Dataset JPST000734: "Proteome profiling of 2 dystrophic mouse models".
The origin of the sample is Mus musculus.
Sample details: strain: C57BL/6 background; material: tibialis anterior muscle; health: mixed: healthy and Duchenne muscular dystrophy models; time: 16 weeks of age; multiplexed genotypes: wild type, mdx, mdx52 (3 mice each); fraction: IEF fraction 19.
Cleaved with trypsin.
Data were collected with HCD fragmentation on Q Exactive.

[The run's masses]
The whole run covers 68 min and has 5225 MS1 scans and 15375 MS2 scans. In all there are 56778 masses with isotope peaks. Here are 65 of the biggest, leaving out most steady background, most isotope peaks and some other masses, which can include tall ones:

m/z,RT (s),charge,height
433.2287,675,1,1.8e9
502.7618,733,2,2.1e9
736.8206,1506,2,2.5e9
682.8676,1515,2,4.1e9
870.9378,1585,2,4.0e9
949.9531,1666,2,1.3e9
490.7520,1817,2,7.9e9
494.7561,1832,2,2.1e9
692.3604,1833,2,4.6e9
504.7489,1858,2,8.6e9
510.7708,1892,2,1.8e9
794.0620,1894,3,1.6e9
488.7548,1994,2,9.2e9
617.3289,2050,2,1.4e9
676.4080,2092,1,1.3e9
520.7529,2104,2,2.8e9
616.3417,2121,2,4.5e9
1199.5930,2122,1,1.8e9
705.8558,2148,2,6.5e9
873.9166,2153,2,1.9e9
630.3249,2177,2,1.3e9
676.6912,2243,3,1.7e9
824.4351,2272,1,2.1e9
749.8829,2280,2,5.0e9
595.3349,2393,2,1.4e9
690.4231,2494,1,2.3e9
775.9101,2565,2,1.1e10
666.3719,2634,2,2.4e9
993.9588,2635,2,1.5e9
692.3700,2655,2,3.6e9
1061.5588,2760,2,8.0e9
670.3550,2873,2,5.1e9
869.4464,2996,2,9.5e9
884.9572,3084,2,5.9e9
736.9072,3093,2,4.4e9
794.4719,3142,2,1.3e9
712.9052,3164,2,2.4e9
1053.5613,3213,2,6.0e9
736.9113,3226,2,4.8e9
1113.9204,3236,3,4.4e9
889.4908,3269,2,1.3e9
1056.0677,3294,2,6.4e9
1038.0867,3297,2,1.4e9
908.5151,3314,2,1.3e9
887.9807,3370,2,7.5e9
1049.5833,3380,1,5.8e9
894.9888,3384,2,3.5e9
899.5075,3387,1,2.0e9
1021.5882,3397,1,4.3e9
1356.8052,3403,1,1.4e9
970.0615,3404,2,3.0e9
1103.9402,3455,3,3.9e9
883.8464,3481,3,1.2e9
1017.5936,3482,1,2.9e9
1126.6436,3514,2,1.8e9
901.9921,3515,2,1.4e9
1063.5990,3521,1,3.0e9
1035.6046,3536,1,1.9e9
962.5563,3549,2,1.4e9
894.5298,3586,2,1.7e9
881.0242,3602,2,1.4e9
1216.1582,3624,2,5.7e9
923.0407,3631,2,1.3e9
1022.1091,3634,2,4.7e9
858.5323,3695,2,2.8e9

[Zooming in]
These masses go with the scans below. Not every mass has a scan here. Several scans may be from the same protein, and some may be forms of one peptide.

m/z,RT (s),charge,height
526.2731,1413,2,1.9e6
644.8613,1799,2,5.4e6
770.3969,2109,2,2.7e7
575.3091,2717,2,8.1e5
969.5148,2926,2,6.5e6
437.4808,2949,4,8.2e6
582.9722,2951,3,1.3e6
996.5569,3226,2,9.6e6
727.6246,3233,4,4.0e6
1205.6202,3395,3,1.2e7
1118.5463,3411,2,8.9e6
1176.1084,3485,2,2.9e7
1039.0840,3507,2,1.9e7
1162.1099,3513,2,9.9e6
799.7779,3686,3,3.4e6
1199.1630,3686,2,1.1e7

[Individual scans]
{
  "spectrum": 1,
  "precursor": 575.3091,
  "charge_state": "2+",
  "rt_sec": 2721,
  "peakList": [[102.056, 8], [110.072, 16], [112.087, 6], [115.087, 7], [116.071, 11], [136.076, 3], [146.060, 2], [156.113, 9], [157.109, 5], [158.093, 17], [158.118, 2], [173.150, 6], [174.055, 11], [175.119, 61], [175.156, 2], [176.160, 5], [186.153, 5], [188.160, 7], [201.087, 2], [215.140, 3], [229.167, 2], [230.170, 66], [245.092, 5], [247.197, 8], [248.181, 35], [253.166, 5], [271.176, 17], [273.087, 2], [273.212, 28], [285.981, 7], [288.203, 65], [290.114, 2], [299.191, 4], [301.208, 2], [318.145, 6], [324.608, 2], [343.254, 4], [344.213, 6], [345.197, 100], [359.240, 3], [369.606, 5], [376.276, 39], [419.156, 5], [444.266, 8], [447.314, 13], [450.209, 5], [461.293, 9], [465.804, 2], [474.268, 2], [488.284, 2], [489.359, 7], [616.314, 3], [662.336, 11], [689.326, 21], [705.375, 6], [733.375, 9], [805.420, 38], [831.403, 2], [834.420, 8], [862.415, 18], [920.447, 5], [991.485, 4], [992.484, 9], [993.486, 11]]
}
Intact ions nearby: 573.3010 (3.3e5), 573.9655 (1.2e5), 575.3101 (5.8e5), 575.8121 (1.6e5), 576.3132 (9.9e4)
Identified fragments:
m/z 102.06: imm. E
m/z 112.09: imm. R-NH3
m/z 157.11: y1-H2O
m/z 158.09: y1-NH3
m/z 175.12: y1
m/z 201.09: internal-AE
m/z 230.17: cleaved tag
m/z 271.18: y2-NH3
m/z 288.20: y2
m/z 290.11: internal-W(+31.99)A
m/z 318.15: internal-VW(+31.99)
m/z 345.20: b1
m/z 419.16: internal-W(+31.99)AE
m/z 444.27: b2
m/z 488.28: y4
m/z 662.34: b3
m/z 689.33: y5-NH3
m/z 705.38: a4
m/z 733.38: b4
m/z 805.42: y6
m/z 834.42: a5
m/z 862.42: b5
Likeliest peptide: (+229.16)-DVW(+31.99)AELR
Estimated confidence: strong
Source protein: Carnitine O-palmitoyltransferase 2, mitochondrial (Cpt2, P52825)

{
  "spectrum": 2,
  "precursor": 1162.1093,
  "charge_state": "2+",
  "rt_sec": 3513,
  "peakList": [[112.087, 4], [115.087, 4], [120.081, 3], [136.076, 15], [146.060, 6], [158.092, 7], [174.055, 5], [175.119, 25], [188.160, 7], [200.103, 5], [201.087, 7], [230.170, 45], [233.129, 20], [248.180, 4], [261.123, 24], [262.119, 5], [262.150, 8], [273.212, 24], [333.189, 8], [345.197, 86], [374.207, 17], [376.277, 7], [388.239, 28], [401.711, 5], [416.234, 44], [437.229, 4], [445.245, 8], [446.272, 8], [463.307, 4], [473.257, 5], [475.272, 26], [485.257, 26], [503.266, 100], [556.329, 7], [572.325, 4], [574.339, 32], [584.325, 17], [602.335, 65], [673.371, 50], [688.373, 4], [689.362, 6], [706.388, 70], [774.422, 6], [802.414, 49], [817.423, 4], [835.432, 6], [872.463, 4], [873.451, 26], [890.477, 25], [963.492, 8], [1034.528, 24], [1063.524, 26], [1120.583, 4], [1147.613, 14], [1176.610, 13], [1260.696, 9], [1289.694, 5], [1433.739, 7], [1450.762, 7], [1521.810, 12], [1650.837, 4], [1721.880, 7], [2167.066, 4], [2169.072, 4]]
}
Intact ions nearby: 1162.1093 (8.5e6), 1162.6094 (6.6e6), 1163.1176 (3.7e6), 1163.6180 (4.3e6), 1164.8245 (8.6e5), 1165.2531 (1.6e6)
Identified fragments:
m/z 112.09: imm. R-NH3
m/z 136.08: imm. Y
m/z 158.09: y1-NH3
m/z 175.12: y1
m/z 200.10: internal-AQ
m/z 201.09: internal-AE
m/z 230.17: cleaved tag
m/z 233.13: internal-PY-CO
m/z 261.12: internal-PY
m/z 262.12: internal-AW(+3.99)
m/z 262.15: y2
m/z 333.19: y3
m/z 345.20: b1
m/z 374.21: internal-PYL
m/z 388.24: a2
m/z 416.23: b2
m/z 445.25: internal-PYLA
m/z 446.27: y4
m/z 475.27: a3
m/z 485.26: b3-H2O
m/z 503.27: b3
m/z 574.34: a4
m/z 584.33: b4-H2O
m/z 602.34: b4
m/z 673.37: b5
m/z 688.37: y6-H2O
m/z 689.36: y6-NH3
m/z 706.39: y6
m/z 774.42: a6
m/z 802.41: b6
m/z 817.42: y7-H2O
m/z 835.43: y7
m/z 873.45: b7
m/z 963.49: y8
m/z 1034.53: y9
m/z 1063.52: b8
m/z 1147.61: y10
m/z 1176.61: b9
m/z 1260.70: y11
m/z 1289.69: b10
m/z 1433.74: y12-NH3
m/z 1450.76: y12
m/z 1521.81: y13
m/z 1650.84: y14
m/z 1721.88: y15
Likeliest peptide: (+229.16)-DASVAEAW(+3.99)LIAQEPYLASR
Estimated confidence: strong
Source protein: Spectrin beta chain, erythrocytic (Sptb, P15508)

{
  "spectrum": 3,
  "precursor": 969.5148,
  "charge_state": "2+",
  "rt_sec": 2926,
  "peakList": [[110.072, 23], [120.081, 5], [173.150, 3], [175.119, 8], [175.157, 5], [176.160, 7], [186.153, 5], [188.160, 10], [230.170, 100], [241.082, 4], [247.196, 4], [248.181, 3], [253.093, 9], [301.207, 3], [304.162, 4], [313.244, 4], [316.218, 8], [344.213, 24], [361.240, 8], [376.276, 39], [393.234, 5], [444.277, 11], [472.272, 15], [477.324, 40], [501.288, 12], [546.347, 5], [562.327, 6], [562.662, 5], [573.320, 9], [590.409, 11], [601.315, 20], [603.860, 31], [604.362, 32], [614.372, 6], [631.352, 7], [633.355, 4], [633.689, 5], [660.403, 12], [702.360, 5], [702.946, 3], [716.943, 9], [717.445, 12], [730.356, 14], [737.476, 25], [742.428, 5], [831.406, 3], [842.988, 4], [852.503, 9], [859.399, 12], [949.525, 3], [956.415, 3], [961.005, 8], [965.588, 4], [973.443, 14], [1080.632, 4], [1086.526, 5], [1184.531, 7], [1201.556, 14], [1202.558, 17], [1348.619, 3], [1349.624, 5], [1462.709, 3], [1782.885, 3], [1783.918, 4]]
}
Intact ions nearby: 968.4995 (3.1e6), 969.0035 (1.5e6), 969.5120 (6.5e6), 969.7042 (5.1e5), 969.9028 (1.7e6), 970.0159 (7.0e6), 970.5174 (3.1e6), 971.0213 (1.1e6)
Identified fragments:
m/z 120.08: imm. F
m/z 230.17: cleaved tag
m/z 316.22: a1
m/z 344.21: b1
m/z 376.28: y1
m/z 444.28: a2
m/z 472.27: b2
m/z 477.32: y2
m/z 573.32: a3
m/z 590.41: y3
m/z 601.32: b3
m/z 702.36: a4
m/z 730.36: b4
m/z 737.48: y4
m/z 831.41: a5
m/z 852.50: y5
m/z 859.40: b5
m/z 956.42: b6-NH3
m/z 961.01: prec-NH3^2+
m/z 965.59: y6
m/z 973.44: b6
m/z 1086.53: b7
m/z 1184.53: b8-NH3
m/z 1201.56: b8
m/z 1202.56: b8 M+1
m/z 1348.62: b9
m/z 1349.62: b9 M+1
Likeliest peptide: (+229.16)-NQEEENLDFITK(+229.16)
Estimated confidence: very strong
Source protein: Zinc-regulated GTPase metalloprotein activator 1 (Zng1, Q8VEH6)

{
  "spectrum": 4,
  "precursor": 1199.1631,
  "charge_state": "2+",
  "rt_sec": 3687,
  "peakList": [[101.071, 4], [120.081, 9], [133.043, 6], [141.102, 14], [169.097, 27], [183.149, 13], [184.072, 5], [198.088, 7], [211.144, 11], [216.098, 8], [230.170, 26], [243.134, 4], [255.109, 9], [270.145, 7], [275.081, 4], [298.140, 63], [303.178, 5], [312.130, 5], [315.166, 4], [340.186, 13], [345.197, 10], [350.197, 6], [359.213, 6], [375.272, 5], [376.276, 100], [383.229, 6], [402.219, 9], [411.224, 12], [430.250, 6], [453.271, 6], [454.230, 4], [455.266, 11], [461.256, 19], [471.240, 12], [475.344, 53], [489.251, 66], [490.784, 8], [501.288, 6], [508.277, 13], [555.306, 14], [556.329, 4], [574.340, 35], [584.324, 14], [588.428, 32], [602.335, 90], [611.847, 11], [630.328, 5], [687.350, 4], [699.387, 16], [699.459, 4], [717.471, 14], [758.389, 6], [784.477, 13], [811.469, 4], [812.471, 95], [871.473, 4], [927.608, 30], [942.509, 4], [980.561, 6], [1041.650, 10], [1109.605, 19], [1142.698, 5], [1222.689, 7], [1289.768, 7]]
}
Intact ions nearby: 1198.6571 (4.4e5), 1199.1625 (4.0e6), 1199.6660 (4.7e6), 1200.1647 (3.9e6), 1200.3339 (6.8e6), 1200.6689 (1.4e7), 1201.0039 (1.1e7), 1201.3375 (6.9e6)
Identified fragments:
m/z 101.07: imm. Q
m/z 230.17: cleaved tag
m/z 303.18: y2
m/z 359.21: b1
m/z 430.25: b2
m/z 501.29: b3
m/z 602.34: a4
m/z 630.33: b4
m/z 687.35: b5
m/z 758.39: b6
m/z 811.47: y16-H2O^2+
m/z 871.47: b7
m/z 942.51: b8
Likeliest peptide: (+229.16)-EAAEGALAAVLALEAGLSVEQR
Estimated confidence: strong
Source protein: Carnosine synthase 1 (Carns1, Q6ZPS2)

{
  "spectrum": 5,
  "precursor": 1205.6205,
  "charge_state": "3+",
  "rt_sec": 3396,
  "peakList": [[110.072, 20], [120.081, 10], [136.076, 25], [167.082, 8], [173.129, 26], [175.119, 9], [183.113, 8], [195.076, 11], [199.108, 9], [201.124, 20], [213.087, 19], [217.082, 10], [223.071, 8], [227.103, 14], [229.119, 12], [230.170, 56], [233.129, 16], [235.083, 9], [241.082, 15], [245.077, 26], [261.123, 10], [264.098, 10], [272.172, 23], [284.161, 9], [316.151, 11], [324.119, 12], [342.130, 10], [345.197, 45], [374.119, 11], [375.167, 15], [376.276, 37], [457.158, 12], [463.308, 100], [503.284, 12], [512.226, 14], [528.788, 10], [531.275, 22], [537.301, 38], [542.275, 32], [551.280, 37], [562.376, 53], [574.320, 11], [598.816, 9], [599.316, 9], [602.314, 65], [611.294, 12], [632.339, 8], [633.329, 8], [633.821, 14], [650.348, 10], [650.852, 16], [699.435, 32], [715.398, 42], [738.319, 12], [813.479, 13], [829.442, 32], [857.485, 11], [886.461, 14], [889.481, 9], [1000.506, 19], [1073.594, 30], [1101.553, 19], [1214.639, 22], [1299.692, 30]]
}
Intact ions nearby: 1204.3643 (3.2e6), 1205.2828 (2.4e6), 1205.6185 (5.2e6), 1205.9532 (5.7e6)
Identified fragments:
m/z 110.07: imm. H
m/z 136.08: imm. Y
m/z 173.13: internal-LS-CO
m/z 183.11: internal-LS-H2O
m/z 199.11: internal-PE-CO
m/z 201.12: internal-LS
m/z 217.08: internal-DE-CO
m/z 227.10: internal-PE
m/z 229.12: internal-LD
m/z 230.17: cleaved tag
m/z 233.13: internal-PY-CO
m/z 245.08: internal-DE
m/z 261.12: internal-PY
m/z 316.15: internal-SLD
m/z 345.20: b1
m/z 374.12: internal-DEE
m/z 375.17: internal-PYN
m/z 376.28: y1
m/z 463.31: y2
m/z 503.28: a2
m/z 512.23: internal-PYNH
m/z 528.79: y7-NH3^2+
m/z 531.28: b2
m/z 537.30: y7^2+
m/z 562.38: y3
m/z 574.32: a3
m/z 602.31: b3
m/z 611.29: internal-PYNHV
m/z 650.35: y9^2+
m/z 650.85: y9^2+ M+1
m/z 699.44: y4
m/z 715.40: b4
m/z 738.32: internal-PEPYNH
m/z 813.48: y5
m/z 829.44: b5
m/z 886.46: b6
m/z 1000.51: b7
m/z 1073.59: y7
m/z 1101.55: b8
m/z 1214.64: b9
m/z 1299.69: y9
Likeliest peptide: (+229.16)-DWALNGNTLSLDEETVIDVPEPYNHVSK(+229.16) as its M+1 isotope
Estimated confidence: very strong
Source protein: Histone-lysine N-methyltransferase SETD7 (Setd7, Q8VHL1)

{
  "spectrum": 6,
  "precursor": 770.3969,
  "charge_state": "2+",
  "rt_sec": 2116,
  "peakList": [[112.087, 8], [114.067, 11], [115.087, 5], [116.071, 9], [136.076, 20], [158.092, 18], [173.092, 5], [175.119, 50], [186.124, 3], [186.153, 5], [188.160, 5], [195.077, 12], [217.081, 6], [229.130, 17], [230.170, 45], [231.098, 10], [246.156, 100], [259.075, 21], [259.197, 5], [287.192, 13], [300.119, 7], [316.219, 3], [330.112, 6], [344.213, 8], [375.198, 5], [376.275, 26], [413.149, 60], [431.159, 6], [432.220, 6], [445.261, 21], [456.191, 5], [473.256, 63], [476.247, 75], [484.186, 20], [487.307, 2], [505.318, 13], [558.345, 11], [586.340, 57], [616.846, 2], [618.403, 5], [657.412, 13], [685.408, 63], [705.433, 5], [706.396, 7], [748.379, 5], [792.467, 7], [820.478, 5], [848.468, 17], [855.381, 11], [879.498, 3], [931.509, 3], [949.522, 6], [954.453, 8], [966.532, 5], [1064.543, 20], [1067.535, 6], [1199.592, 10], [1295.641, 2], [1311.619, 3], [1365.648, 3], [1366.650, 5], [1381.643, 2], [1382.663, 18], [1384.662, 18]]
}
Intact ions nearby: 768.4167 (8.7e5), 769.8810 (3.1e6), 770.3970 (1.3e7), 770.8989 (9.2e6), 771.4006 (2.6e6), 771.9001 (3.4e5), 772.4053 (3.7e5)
Identified fragments:
m/z 112.09: imm. R-NH3
m/z 136.08: imm. Y
m/z 158.09: y1-NH3
m/z 175.12: y1
m/z 217.08: internal-TD
m/z 229.13: y2-NH3
m/z 230.17: cleaved tag
m/z 231.10: internal-TE
m/z 246.16: y2
m/z 259.20: a1
m/z 287.19: b1
m/z 316.22: a2
m/z 344.21: b2
m/z 375.20: y3
m/z 445.26: a3
m/z 473.26: b3
m/z 476.25: y4
m/z 558.35: a4
m/z 586.34: b4
m/z 657.41: a5
m/z 685.41: b5
m/z 820.48: a6
m/z 848.47: b6
m/z 855.38: y7
m/z 931.51: b7-H2O
m/z 949.52: b7
m/z 954.45: y8
m/z 1064.54: b8
m/z 1067.54: y9
Likeliest peptide: (+229.16)-GGELVYTDTEAR
Estimated confidence: very strong
Source protein: Plectin (Plec, Q9QXS1)

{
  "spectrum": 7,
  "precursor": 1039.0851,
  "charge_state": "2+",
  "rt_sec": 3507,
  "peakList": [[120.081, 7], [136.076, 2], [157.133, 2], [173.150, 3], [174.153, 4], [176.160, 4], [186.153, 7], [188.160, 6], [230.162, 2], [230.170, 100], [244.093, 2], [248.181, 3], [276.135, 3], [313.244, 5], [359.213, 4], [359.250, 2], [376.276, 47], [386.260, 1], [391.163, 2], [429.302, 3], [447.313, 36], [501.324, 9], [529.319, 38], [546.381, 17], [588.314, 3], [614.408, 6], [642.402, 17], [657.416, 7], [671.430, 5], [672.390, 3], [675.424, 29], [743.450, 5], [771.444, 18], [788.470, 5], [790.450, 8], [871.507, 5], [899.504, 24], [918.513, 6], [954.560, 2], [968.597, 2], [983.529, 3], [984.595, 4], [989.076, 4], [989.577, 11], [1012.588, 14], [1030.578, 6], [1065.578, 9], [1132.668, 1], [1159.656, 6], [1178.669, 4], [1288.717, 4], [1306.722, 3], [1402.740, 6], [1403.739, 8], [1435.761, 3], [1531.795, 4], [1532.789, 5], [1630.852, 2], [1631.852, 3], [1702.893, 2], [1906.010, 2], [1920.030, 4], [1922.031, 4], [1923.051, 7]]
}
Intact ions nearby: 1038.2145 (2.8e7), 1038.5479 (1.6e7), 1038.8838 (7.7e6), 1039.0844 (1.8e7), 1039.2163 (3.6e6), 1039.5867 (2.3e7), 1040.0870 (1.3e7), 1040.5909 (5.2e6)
Identified fragments:
m/z 120.08: imm. F
m/z 230.17: cleaved tag
m/z 244.09: internal-QD
m/z 276.14: internal-FQ
m/z 359.25: y1-NH3
m/z 376.28: y1
m/z 391.16: internal-FQD
m/z 429.30: y2-H2O
m/z 447.31: y2
m/z 501.32: a2
m/z 529.32: b2
m/z 546.38: y3
m/z 614.41: a3
m/z 642.40: b3
m/z 657.42: y4-H2O
m/z 675.42: y4
m/z 743.45: a4
m/z 771.44: b4
m/z 790.45: y5
m/z 871.51: a5
m/z 899.50: b5
m/z 918.51: y6
m/z 984.60: a6
m/z 1012.59: b6
m/z 1030.58: prec-NH3^2+
m/z 1065.58: y7
m/z 1159.66: b7
m/z 1178.67: y8
m/z 1288.72: y9-H2O
m/z 1306.72: y9
m/z 1402.74: b9
m/z 1403.74: b9 M+1
m/z 1435.76: y10
m/z 1531.80: b10
m/z 1532.79: b10 M+1
m/z 1630.85: b11
m/z 1631.85: b11 M+1
Likeliest peptide: (+229.16)-AK(+100.02)LEQLFQDEVAK(+229.16)
Estimated confidence: strong
Source protein: Plectin (Plec, Q9QXS1)

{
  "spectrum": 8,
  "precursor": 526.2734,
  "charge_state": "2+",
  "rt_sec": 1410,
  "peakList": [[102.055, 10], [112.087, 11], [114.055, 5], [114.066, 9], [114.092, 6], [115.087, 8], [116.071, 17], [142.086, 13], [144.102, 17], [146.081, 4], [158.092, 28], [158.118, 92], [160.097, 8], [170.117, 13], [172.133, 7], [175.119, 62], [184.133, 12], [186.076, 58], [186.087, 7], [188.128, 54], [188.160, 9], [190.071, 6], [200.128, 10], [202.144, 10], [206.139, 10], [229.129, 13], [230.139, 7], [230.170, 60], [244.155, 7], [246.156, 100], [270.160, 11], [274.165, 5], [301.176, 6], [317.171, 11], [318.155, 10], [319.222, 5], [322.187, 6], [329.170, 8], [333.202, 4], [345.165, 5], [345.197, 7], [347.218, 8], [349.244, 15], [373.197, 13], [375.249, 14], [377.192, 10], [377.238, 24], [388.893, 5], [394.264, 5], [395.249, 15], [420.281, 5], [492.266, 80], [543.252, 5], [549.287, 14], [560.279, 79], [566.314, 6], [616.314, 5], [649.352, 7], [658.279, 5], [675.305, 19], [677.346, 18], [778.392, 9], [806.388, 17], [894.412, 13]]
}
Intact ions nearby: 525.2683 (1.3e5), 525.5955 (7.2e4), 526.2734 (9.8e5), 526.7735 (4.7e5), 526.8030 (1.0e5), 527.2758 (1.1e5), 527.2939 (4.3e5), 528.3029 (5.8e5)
Identified fragments:
m/z 102.06: imm. E
m/z 112.09: imm. R-NH3
m/z 158.09: y1-NH3
m/z 175.12: y1
m/z 186.09: internal-GQ
m/z 229.13: y2-NH3
m/z 230.17: cleaved tag
m/z 246.16: y2
m/z 349.24: a1
m/z 377.24: b1
m/z 492.27: b2
m/z 543.25: y5-NH3
m/z 549.29: b3
m/z 560.28: y5
m/z 649.35: a4
m/z 658.28: y6-NH3
m/z 675.31: y6
m/z 677.35: b4
m/z 778.39: a5
m/z 806.39: b5
Likeliest peptide: (+229.16)-FN(+0.98)GQEAR
Estimated confidence: very strong
Source protein: Myopalladin (Mypn, Q5DTJ9)

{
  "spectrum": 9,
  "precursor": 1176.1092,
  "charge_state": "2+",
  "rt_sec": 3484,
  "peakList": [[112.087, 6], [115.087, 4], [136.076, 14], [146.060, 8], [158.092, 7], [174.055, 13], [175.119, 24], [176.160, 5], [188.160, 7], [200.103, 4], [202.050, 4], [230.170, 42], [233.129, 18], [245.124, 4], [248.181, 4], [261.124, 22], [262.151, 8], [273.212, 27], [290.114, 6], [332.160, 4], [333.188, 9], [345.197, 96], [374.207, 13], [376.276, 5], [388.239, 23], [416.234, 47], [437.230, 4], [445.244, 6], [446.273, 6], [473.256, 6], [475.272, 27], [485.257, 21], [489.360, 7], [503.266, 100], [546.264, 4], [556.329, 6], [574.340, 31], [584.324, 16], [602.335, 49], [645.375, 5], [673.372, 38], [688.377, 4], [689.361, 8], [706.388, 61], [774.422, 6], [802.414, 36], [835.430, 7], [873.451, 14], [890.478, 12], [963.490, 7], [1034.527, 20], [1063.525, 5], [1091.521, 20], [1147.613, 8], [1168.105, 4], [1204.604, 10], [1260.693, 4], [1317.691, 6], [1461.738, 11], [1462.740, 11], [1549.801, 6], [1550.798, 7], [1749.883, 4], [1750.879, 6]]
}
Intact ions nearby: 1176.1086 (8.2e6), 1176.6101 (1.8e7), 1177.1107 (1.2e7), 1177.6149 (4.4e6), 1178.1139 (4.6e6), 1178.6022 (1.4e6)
Against scan 2, the neutral mass is about 28.00 Da heavier. Recurring here: scan 2's y3, y4, y6, y7, y8, y9, y10 and y11. Shifted by that mass: that scan's b8 to 1091.52, b9 to 1204.60, b10 to 1317.69, y13 to 1549.80, y15 to 1749.88.
Identified fragments:
m/z 112.09: imm. R-NH3
m/z 136.08: imm. Y
m/z 158.09: y1-NH3
m/z 175.12: y1
m/z 200.10: internal-AQ
m/z 230.17: cleaved tag
m/z 233.13: internal-PY-CO
m/z 245.12: y2-NH3
m/z 261.12: internal-PY
m/z 262.15: y2
m/z 290.11: internal-AW(+31.99)
m/z 332.16: internal-W(+31.99)L
m/z 333.19: y3
m/z 345.20: b1
m/z 374.21: internal-PYL
m/z 388.24: a2
m/z 416.23: b2
m/z 445.24: internal-W(+31.99)LI
m/z 446.27: y4
m/z 475.27: a3
m/z 485.26: b3-H2O
m/z 503.27: b3
m/z 574.34: a4
m/z 584.32: b4-H2O
m/z 602.34: b4
m/z 645.38: a5
m/z 673.37: b5
m/z 688.38: y6-H2O
m/z 689.36: y6-NH3
m/z 706.39: y6
m/z 774.42: a6
m/z 802.41: b6
m/z 835.43: y7
m/z 873.45: b7
m/z 963.49: y8
m/z 1034.53: y9
m/z 1063.53: a8
m/z 1091.52: b8
m/z 1147.61: y10
m/z 1204.60: b9
m/z 1260.69: y11
m/z 1317.69: b10
m/z 1461.74: y12-NH3
m/z 1462.74: y12-NH3 M+1
m/z 1549.80: y13
m/z 1550.80: y13 M+1
m/z 1749.88: y15
m/z 1750.88: y15 M+1
Likeliest peptide: (+229.16)-DASVAEAW(+31.99)LIAQEPYLASR
Estimated confidence: strong
Source protein: Spectrin beta chain, erythrocytic (Sptb, P15508)

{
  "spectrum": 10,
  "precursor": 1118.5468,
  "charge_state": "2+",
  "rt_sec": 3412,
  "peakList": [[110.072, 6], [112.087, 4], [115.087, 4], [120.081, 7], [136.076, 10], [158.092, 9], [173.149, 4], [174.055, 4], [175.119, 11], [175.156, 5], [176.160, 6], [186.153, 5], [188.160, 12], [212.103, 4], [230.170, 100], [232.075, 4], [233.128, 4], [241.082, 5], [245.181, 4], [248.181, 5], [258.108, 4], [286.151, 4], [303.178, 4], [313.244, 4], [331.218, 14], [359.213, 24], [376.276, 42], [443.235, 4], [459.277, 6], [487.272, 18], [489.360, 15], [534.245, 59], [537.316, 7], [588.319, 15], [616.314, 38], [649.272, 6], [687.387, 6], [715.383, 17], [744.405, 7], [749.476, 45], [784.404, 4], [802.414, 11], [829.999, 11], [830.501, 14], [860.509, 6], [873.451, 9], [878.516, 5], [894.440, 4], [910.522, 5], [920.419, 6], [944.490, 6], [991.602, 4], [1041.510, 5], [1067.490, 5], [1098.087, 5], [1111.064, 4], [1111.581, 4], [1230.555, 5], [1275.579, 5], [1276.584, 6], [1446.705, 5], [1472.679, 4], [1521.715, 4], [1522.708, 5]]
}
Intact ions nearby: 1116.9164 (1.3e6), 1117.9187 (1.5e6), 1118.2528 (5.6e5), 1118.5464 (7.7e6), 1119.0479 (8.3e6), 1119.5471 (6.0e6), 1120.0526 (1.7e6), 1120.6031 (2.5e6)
Identified fragments:
m/z 112.09: imm. R-NH3
m/z 158.09: y1-NH3
m/z 175.12: y1
m/z 230.17: cleaved tag
m/z 286.15: y3-NH3
m/z 303.18: y3
m/z 331.22: a1
m/z 359.21: b1
m/z 459.28: a2
m/z 487.27: b2
m/z 534.25: y5
m/z 588.32: a3
m/z 616.31: b3
m/z 649.27: y6
m/z 687.39: a4
m/z 715.38: b4
m/z 784.40: b5-H2O
m/z 802.41: b5
m/z 873.45: b6
m/z 944.49: b7
m/z 1275.58: y11-NH3
m/z 1276.58: y11-NH3 M+1
m/z 1521.72: y14
m/z 1522.71: y14 M+1
Likeliest peptide: (+229.16)-EQEVSAAW(+31.99)QALLDAC(+57.02)AGR
Estimated confidence: strong
Source protein: Spectrin beta chain, erythrocytic (Sptb, P15508)

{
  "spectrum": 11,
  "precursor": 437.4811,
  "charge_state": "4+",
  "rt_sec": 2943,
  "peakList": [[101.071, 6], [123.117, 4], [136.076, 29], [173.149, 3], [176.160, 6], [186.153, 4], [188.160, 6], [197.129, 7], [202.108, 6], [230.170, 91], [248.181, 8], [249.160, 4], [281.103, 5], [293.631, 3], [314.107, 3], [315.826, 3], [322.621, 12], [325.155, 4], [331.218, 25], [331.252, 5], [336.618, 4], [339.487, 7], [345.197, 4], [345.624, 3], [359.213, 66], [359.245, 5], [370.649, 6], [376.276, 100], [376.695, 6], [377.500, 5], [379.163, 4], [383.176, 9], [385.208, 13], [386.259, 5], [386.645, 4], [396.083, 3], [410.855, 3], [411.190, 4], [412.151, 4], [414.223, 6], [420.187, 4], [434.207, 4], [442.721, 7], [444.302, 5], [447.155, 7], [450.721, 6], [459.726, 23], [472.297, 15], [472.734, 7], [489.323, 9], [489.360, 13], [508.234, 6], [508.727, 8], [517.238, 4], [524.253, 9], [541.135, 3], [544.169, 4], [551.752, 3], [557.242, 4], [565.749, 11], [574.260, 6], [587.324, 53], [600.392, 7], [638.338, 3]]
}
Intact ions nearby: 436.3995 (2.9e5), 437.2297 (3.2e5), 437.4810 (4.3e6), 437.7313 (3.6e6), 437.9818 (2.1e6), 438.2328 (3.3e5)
Identified fragments:
m/z 101.07: imm. Q
m/z 136.08: imm. Y
m/z 230.17: cleaved tag
m/z 331.22: a1
m/z 359.21: b1
m/z 359.25: y1-NH3
m/z 376.28: y1
m/z 396.08: internal-D(+37.95)NQ
m/z 434.21: y5-NH3^2+
m/z 442.72: y5^2+
m/z 444.30: a2
m/z 472.30: b2
m/z 489.36: y2
m/z 524.25: y6^2+
m/z 544.17: internal-LYD(+37.95)N
m/z 587.32: b3
m/z 600.39: y3-NH3
Likeliest peptide: (+229.16)-ELDLYDNQIK(+229.16) + a calcium ion in place of two protons (+37.947 Da) (site open)
Estimated confidence: strong
Source protein: Protein phosphatase 1 regulatory subunit 7 (Ppp1r7, Q3UM45)

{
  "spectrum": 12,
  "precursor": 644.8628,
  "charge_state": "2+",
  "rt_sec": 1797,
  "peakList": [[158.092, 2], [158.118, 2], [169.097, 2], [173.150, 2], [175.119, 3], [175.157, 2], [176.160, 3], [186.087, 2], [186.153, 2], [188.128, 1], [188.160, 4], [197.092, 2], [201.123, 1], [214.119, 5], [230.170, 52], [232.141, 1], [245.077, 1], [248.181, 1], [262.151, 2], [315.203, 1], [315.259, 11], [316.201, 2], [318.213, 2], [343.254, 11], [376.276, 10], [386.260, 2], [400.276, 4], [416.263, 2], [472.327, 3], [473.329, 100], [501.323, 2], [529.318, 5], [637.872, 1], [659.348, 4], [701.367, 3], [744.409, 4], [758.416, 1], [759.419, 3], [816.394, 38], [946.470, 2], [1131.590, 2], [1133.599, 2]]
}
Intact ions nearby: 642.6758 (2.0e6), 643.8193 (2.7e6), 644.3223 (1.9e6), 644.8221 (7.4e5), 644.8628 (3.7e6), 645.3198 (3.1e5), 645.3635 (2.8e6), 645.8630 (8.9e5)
Identified fragments:
m/z 230.17: cleaved tag
m/z 245.08: internal-ED
m/z 315.26: a1
m/z 343.25: b1
m/z 376.28: y1
m/z 400.28: b2
m/z 473.33: y2
m/z 501.32: a3
m/z 529.32: b3
m/z 701.37: b5
m/z 816.39: b6
m/z 946.47: y7
Likeliest peptide: (+229.16)-IGEDGDPK(+229.16)
Estimated confidence: very strong
Source protein: RWD domain-containing protein 4 (Rwdd4, Q9CPR1)

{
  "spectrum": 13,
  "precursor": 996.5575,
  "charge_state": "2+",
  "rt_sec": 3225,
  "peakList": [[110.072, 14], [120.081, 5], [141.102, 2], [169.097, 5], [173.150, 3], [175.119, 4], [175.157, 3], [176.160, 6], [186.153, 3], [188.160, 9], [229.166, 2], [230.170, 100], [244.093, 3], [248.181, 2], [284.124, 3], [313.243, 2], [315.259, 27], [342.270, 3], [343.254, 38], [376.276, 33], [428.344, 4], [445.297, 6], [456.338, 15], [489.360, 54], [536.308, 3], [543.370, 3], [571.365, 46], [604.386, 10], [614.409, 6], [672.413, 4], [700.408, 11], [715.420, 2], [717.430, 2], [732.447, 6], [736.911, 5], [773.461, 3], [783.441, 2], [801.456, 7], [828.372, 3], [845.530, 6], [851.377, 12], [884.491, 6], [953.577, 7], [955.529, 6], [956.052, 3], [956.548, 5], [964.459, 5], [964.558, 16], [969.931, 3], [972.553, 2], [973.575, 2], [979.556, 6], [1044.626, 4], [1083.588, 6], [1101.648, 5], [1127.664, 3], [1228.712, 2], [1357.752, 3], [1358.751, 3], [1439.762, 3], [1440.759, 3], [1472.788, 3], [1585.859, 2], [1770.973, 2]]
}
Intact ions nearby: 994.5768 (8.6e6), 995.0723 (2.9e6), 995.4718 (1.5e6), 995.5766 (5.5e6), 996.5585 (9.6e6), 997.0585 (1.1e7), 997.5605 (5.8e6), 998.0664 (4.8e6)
Identified fragments:
m/z 230.17: cleaved tag
m/z 244.09: internal-QD
m/z 315.26: a1
m/z 343.25: b1
m/z 376.28: y1
m/z 428.34: a2
m/z 456.34: b2
m/z 489.36: y2
m/z 543.37: a3
m/z 571.37: b3
m/z 604.39: y3
m/z 672.41: a4
m/z 700.41: b4
m/z 715.42: y4-NH3
m/z 732.45: y4
m/z 773.46: a5
m/z 783.44: b5-H2O
m/z 801.46: b5
m/z 845.53: y5
m/z 884.49: b6-CH4SO
m/z 955.53: b7-CH4SO
m/z 964.56: prec-CH4SO^2+
m/z 1044.63: y7
m/z 1083.59: b8-CH4SO
m/z 1127.66: y8-CH4SO
m/z 1228.71: y9-CH4SO
m/z 1357.75: y10-CH4SO
m/z 1358.75: y10-CH4SO M+1
m/z 1439.76: b11-CH4SO
m/z 1440.76: b11-CH4SO M+1
m/z 1472.79: y11-CH4SO
m/z 1585.86: y12-CH4SO
Likeliest peptide: (+229.16)-IIDETM(+15.99)AQLQDLK(+229.16)
Estimated confidence: very strong
Source protein: Structural maintenance of chromosomes protein 1A (Smc1a, Q9CU62)

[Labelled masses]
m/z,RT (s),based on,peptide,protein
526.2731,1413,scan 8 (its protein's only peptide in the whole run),(+229.16)-FN(+0.98)GQEAR,Mypn (rests on one peptide)
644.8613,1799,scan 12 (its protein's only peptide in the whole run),(+229.16)-IGEDGDPK(+229.16),Rwdd4 (rests on one peptide)
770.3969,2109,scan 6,(+229.16)-GGELVYTDTEAR,Plec
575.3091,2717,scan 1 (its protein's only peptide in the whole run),(+229.16)-DVW(+31.99)AELR,Cpt2 (rests on one peptide)
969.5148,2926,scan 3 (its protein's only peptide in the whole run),(+229.16)-NQEEENLDFITK(+229.16),Zng1 (rests on one peptide)
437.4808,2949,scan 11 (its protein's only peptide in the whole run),(+229.16)-ELDLYDNQIK(+229.16) with a calcium ion in place of two protons (+37.947 Da); the site is not settled,Ppp1r7 (rests on one peptide)
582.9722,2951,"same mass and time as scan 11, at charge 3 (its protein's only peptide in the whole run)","(+229.16)-ELDLYDNQIK(+229.16) plus a calcium ion in place of two protons (+37.947 Da), site not determined",Ppp1r7 (rests on one peptide)
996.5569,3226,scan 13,(+229.16)-IIDETM(+15.99)AQLQDLK(+229.16),Smc1a
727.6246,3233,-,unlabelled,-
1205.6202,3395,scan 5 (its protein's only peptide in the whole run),(+229.16)-DWALNGNTLSLDEETVIDVPEPYNHVSK(+229.16) as its M+1 isotope,Setd7 (rests on one peptide)
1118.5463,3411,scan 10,(+229.16)-EQEVSAAW(+31.99)QALLDAC(+57.02)AGR,Sptb
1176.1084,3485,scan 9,(+229.16)-DASVAEAW(+31.99)LIAQEPYLASR,Sptb
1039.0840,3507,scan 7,(+229.16)-AK(+100.02)LEQLFQDEVAK(+229.16),Plec
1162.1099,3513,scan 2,(+229.16)-DASVAEAW(+3.99)LIAQEPYLASR,Sptb
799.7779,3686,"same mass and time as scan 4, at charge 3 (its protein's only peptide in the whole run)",(+229.16)-EAAEGALAAVLALEAGLSVEQR,Carns1 (rests on one peptide)
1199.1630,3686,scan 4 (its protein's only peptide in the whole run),(+229.16)-EAAEGALAAVLALEAGLSVEQR,Carns1 (rests on one peptide)

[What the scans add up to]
- Scans 2, 9 and 10: 2 peptides of Spectrin beta chain, erythrocytic (Sptb, P15508). These scans cover residues 1869-1886 and 2008-2026 of its 2128 residues.
- Scans 6 and 7: 2 peptides of Plectin (Plec, Q9QXS1). These scans cover residues 2659-2671 and 3035-3046 of its 4691 residues.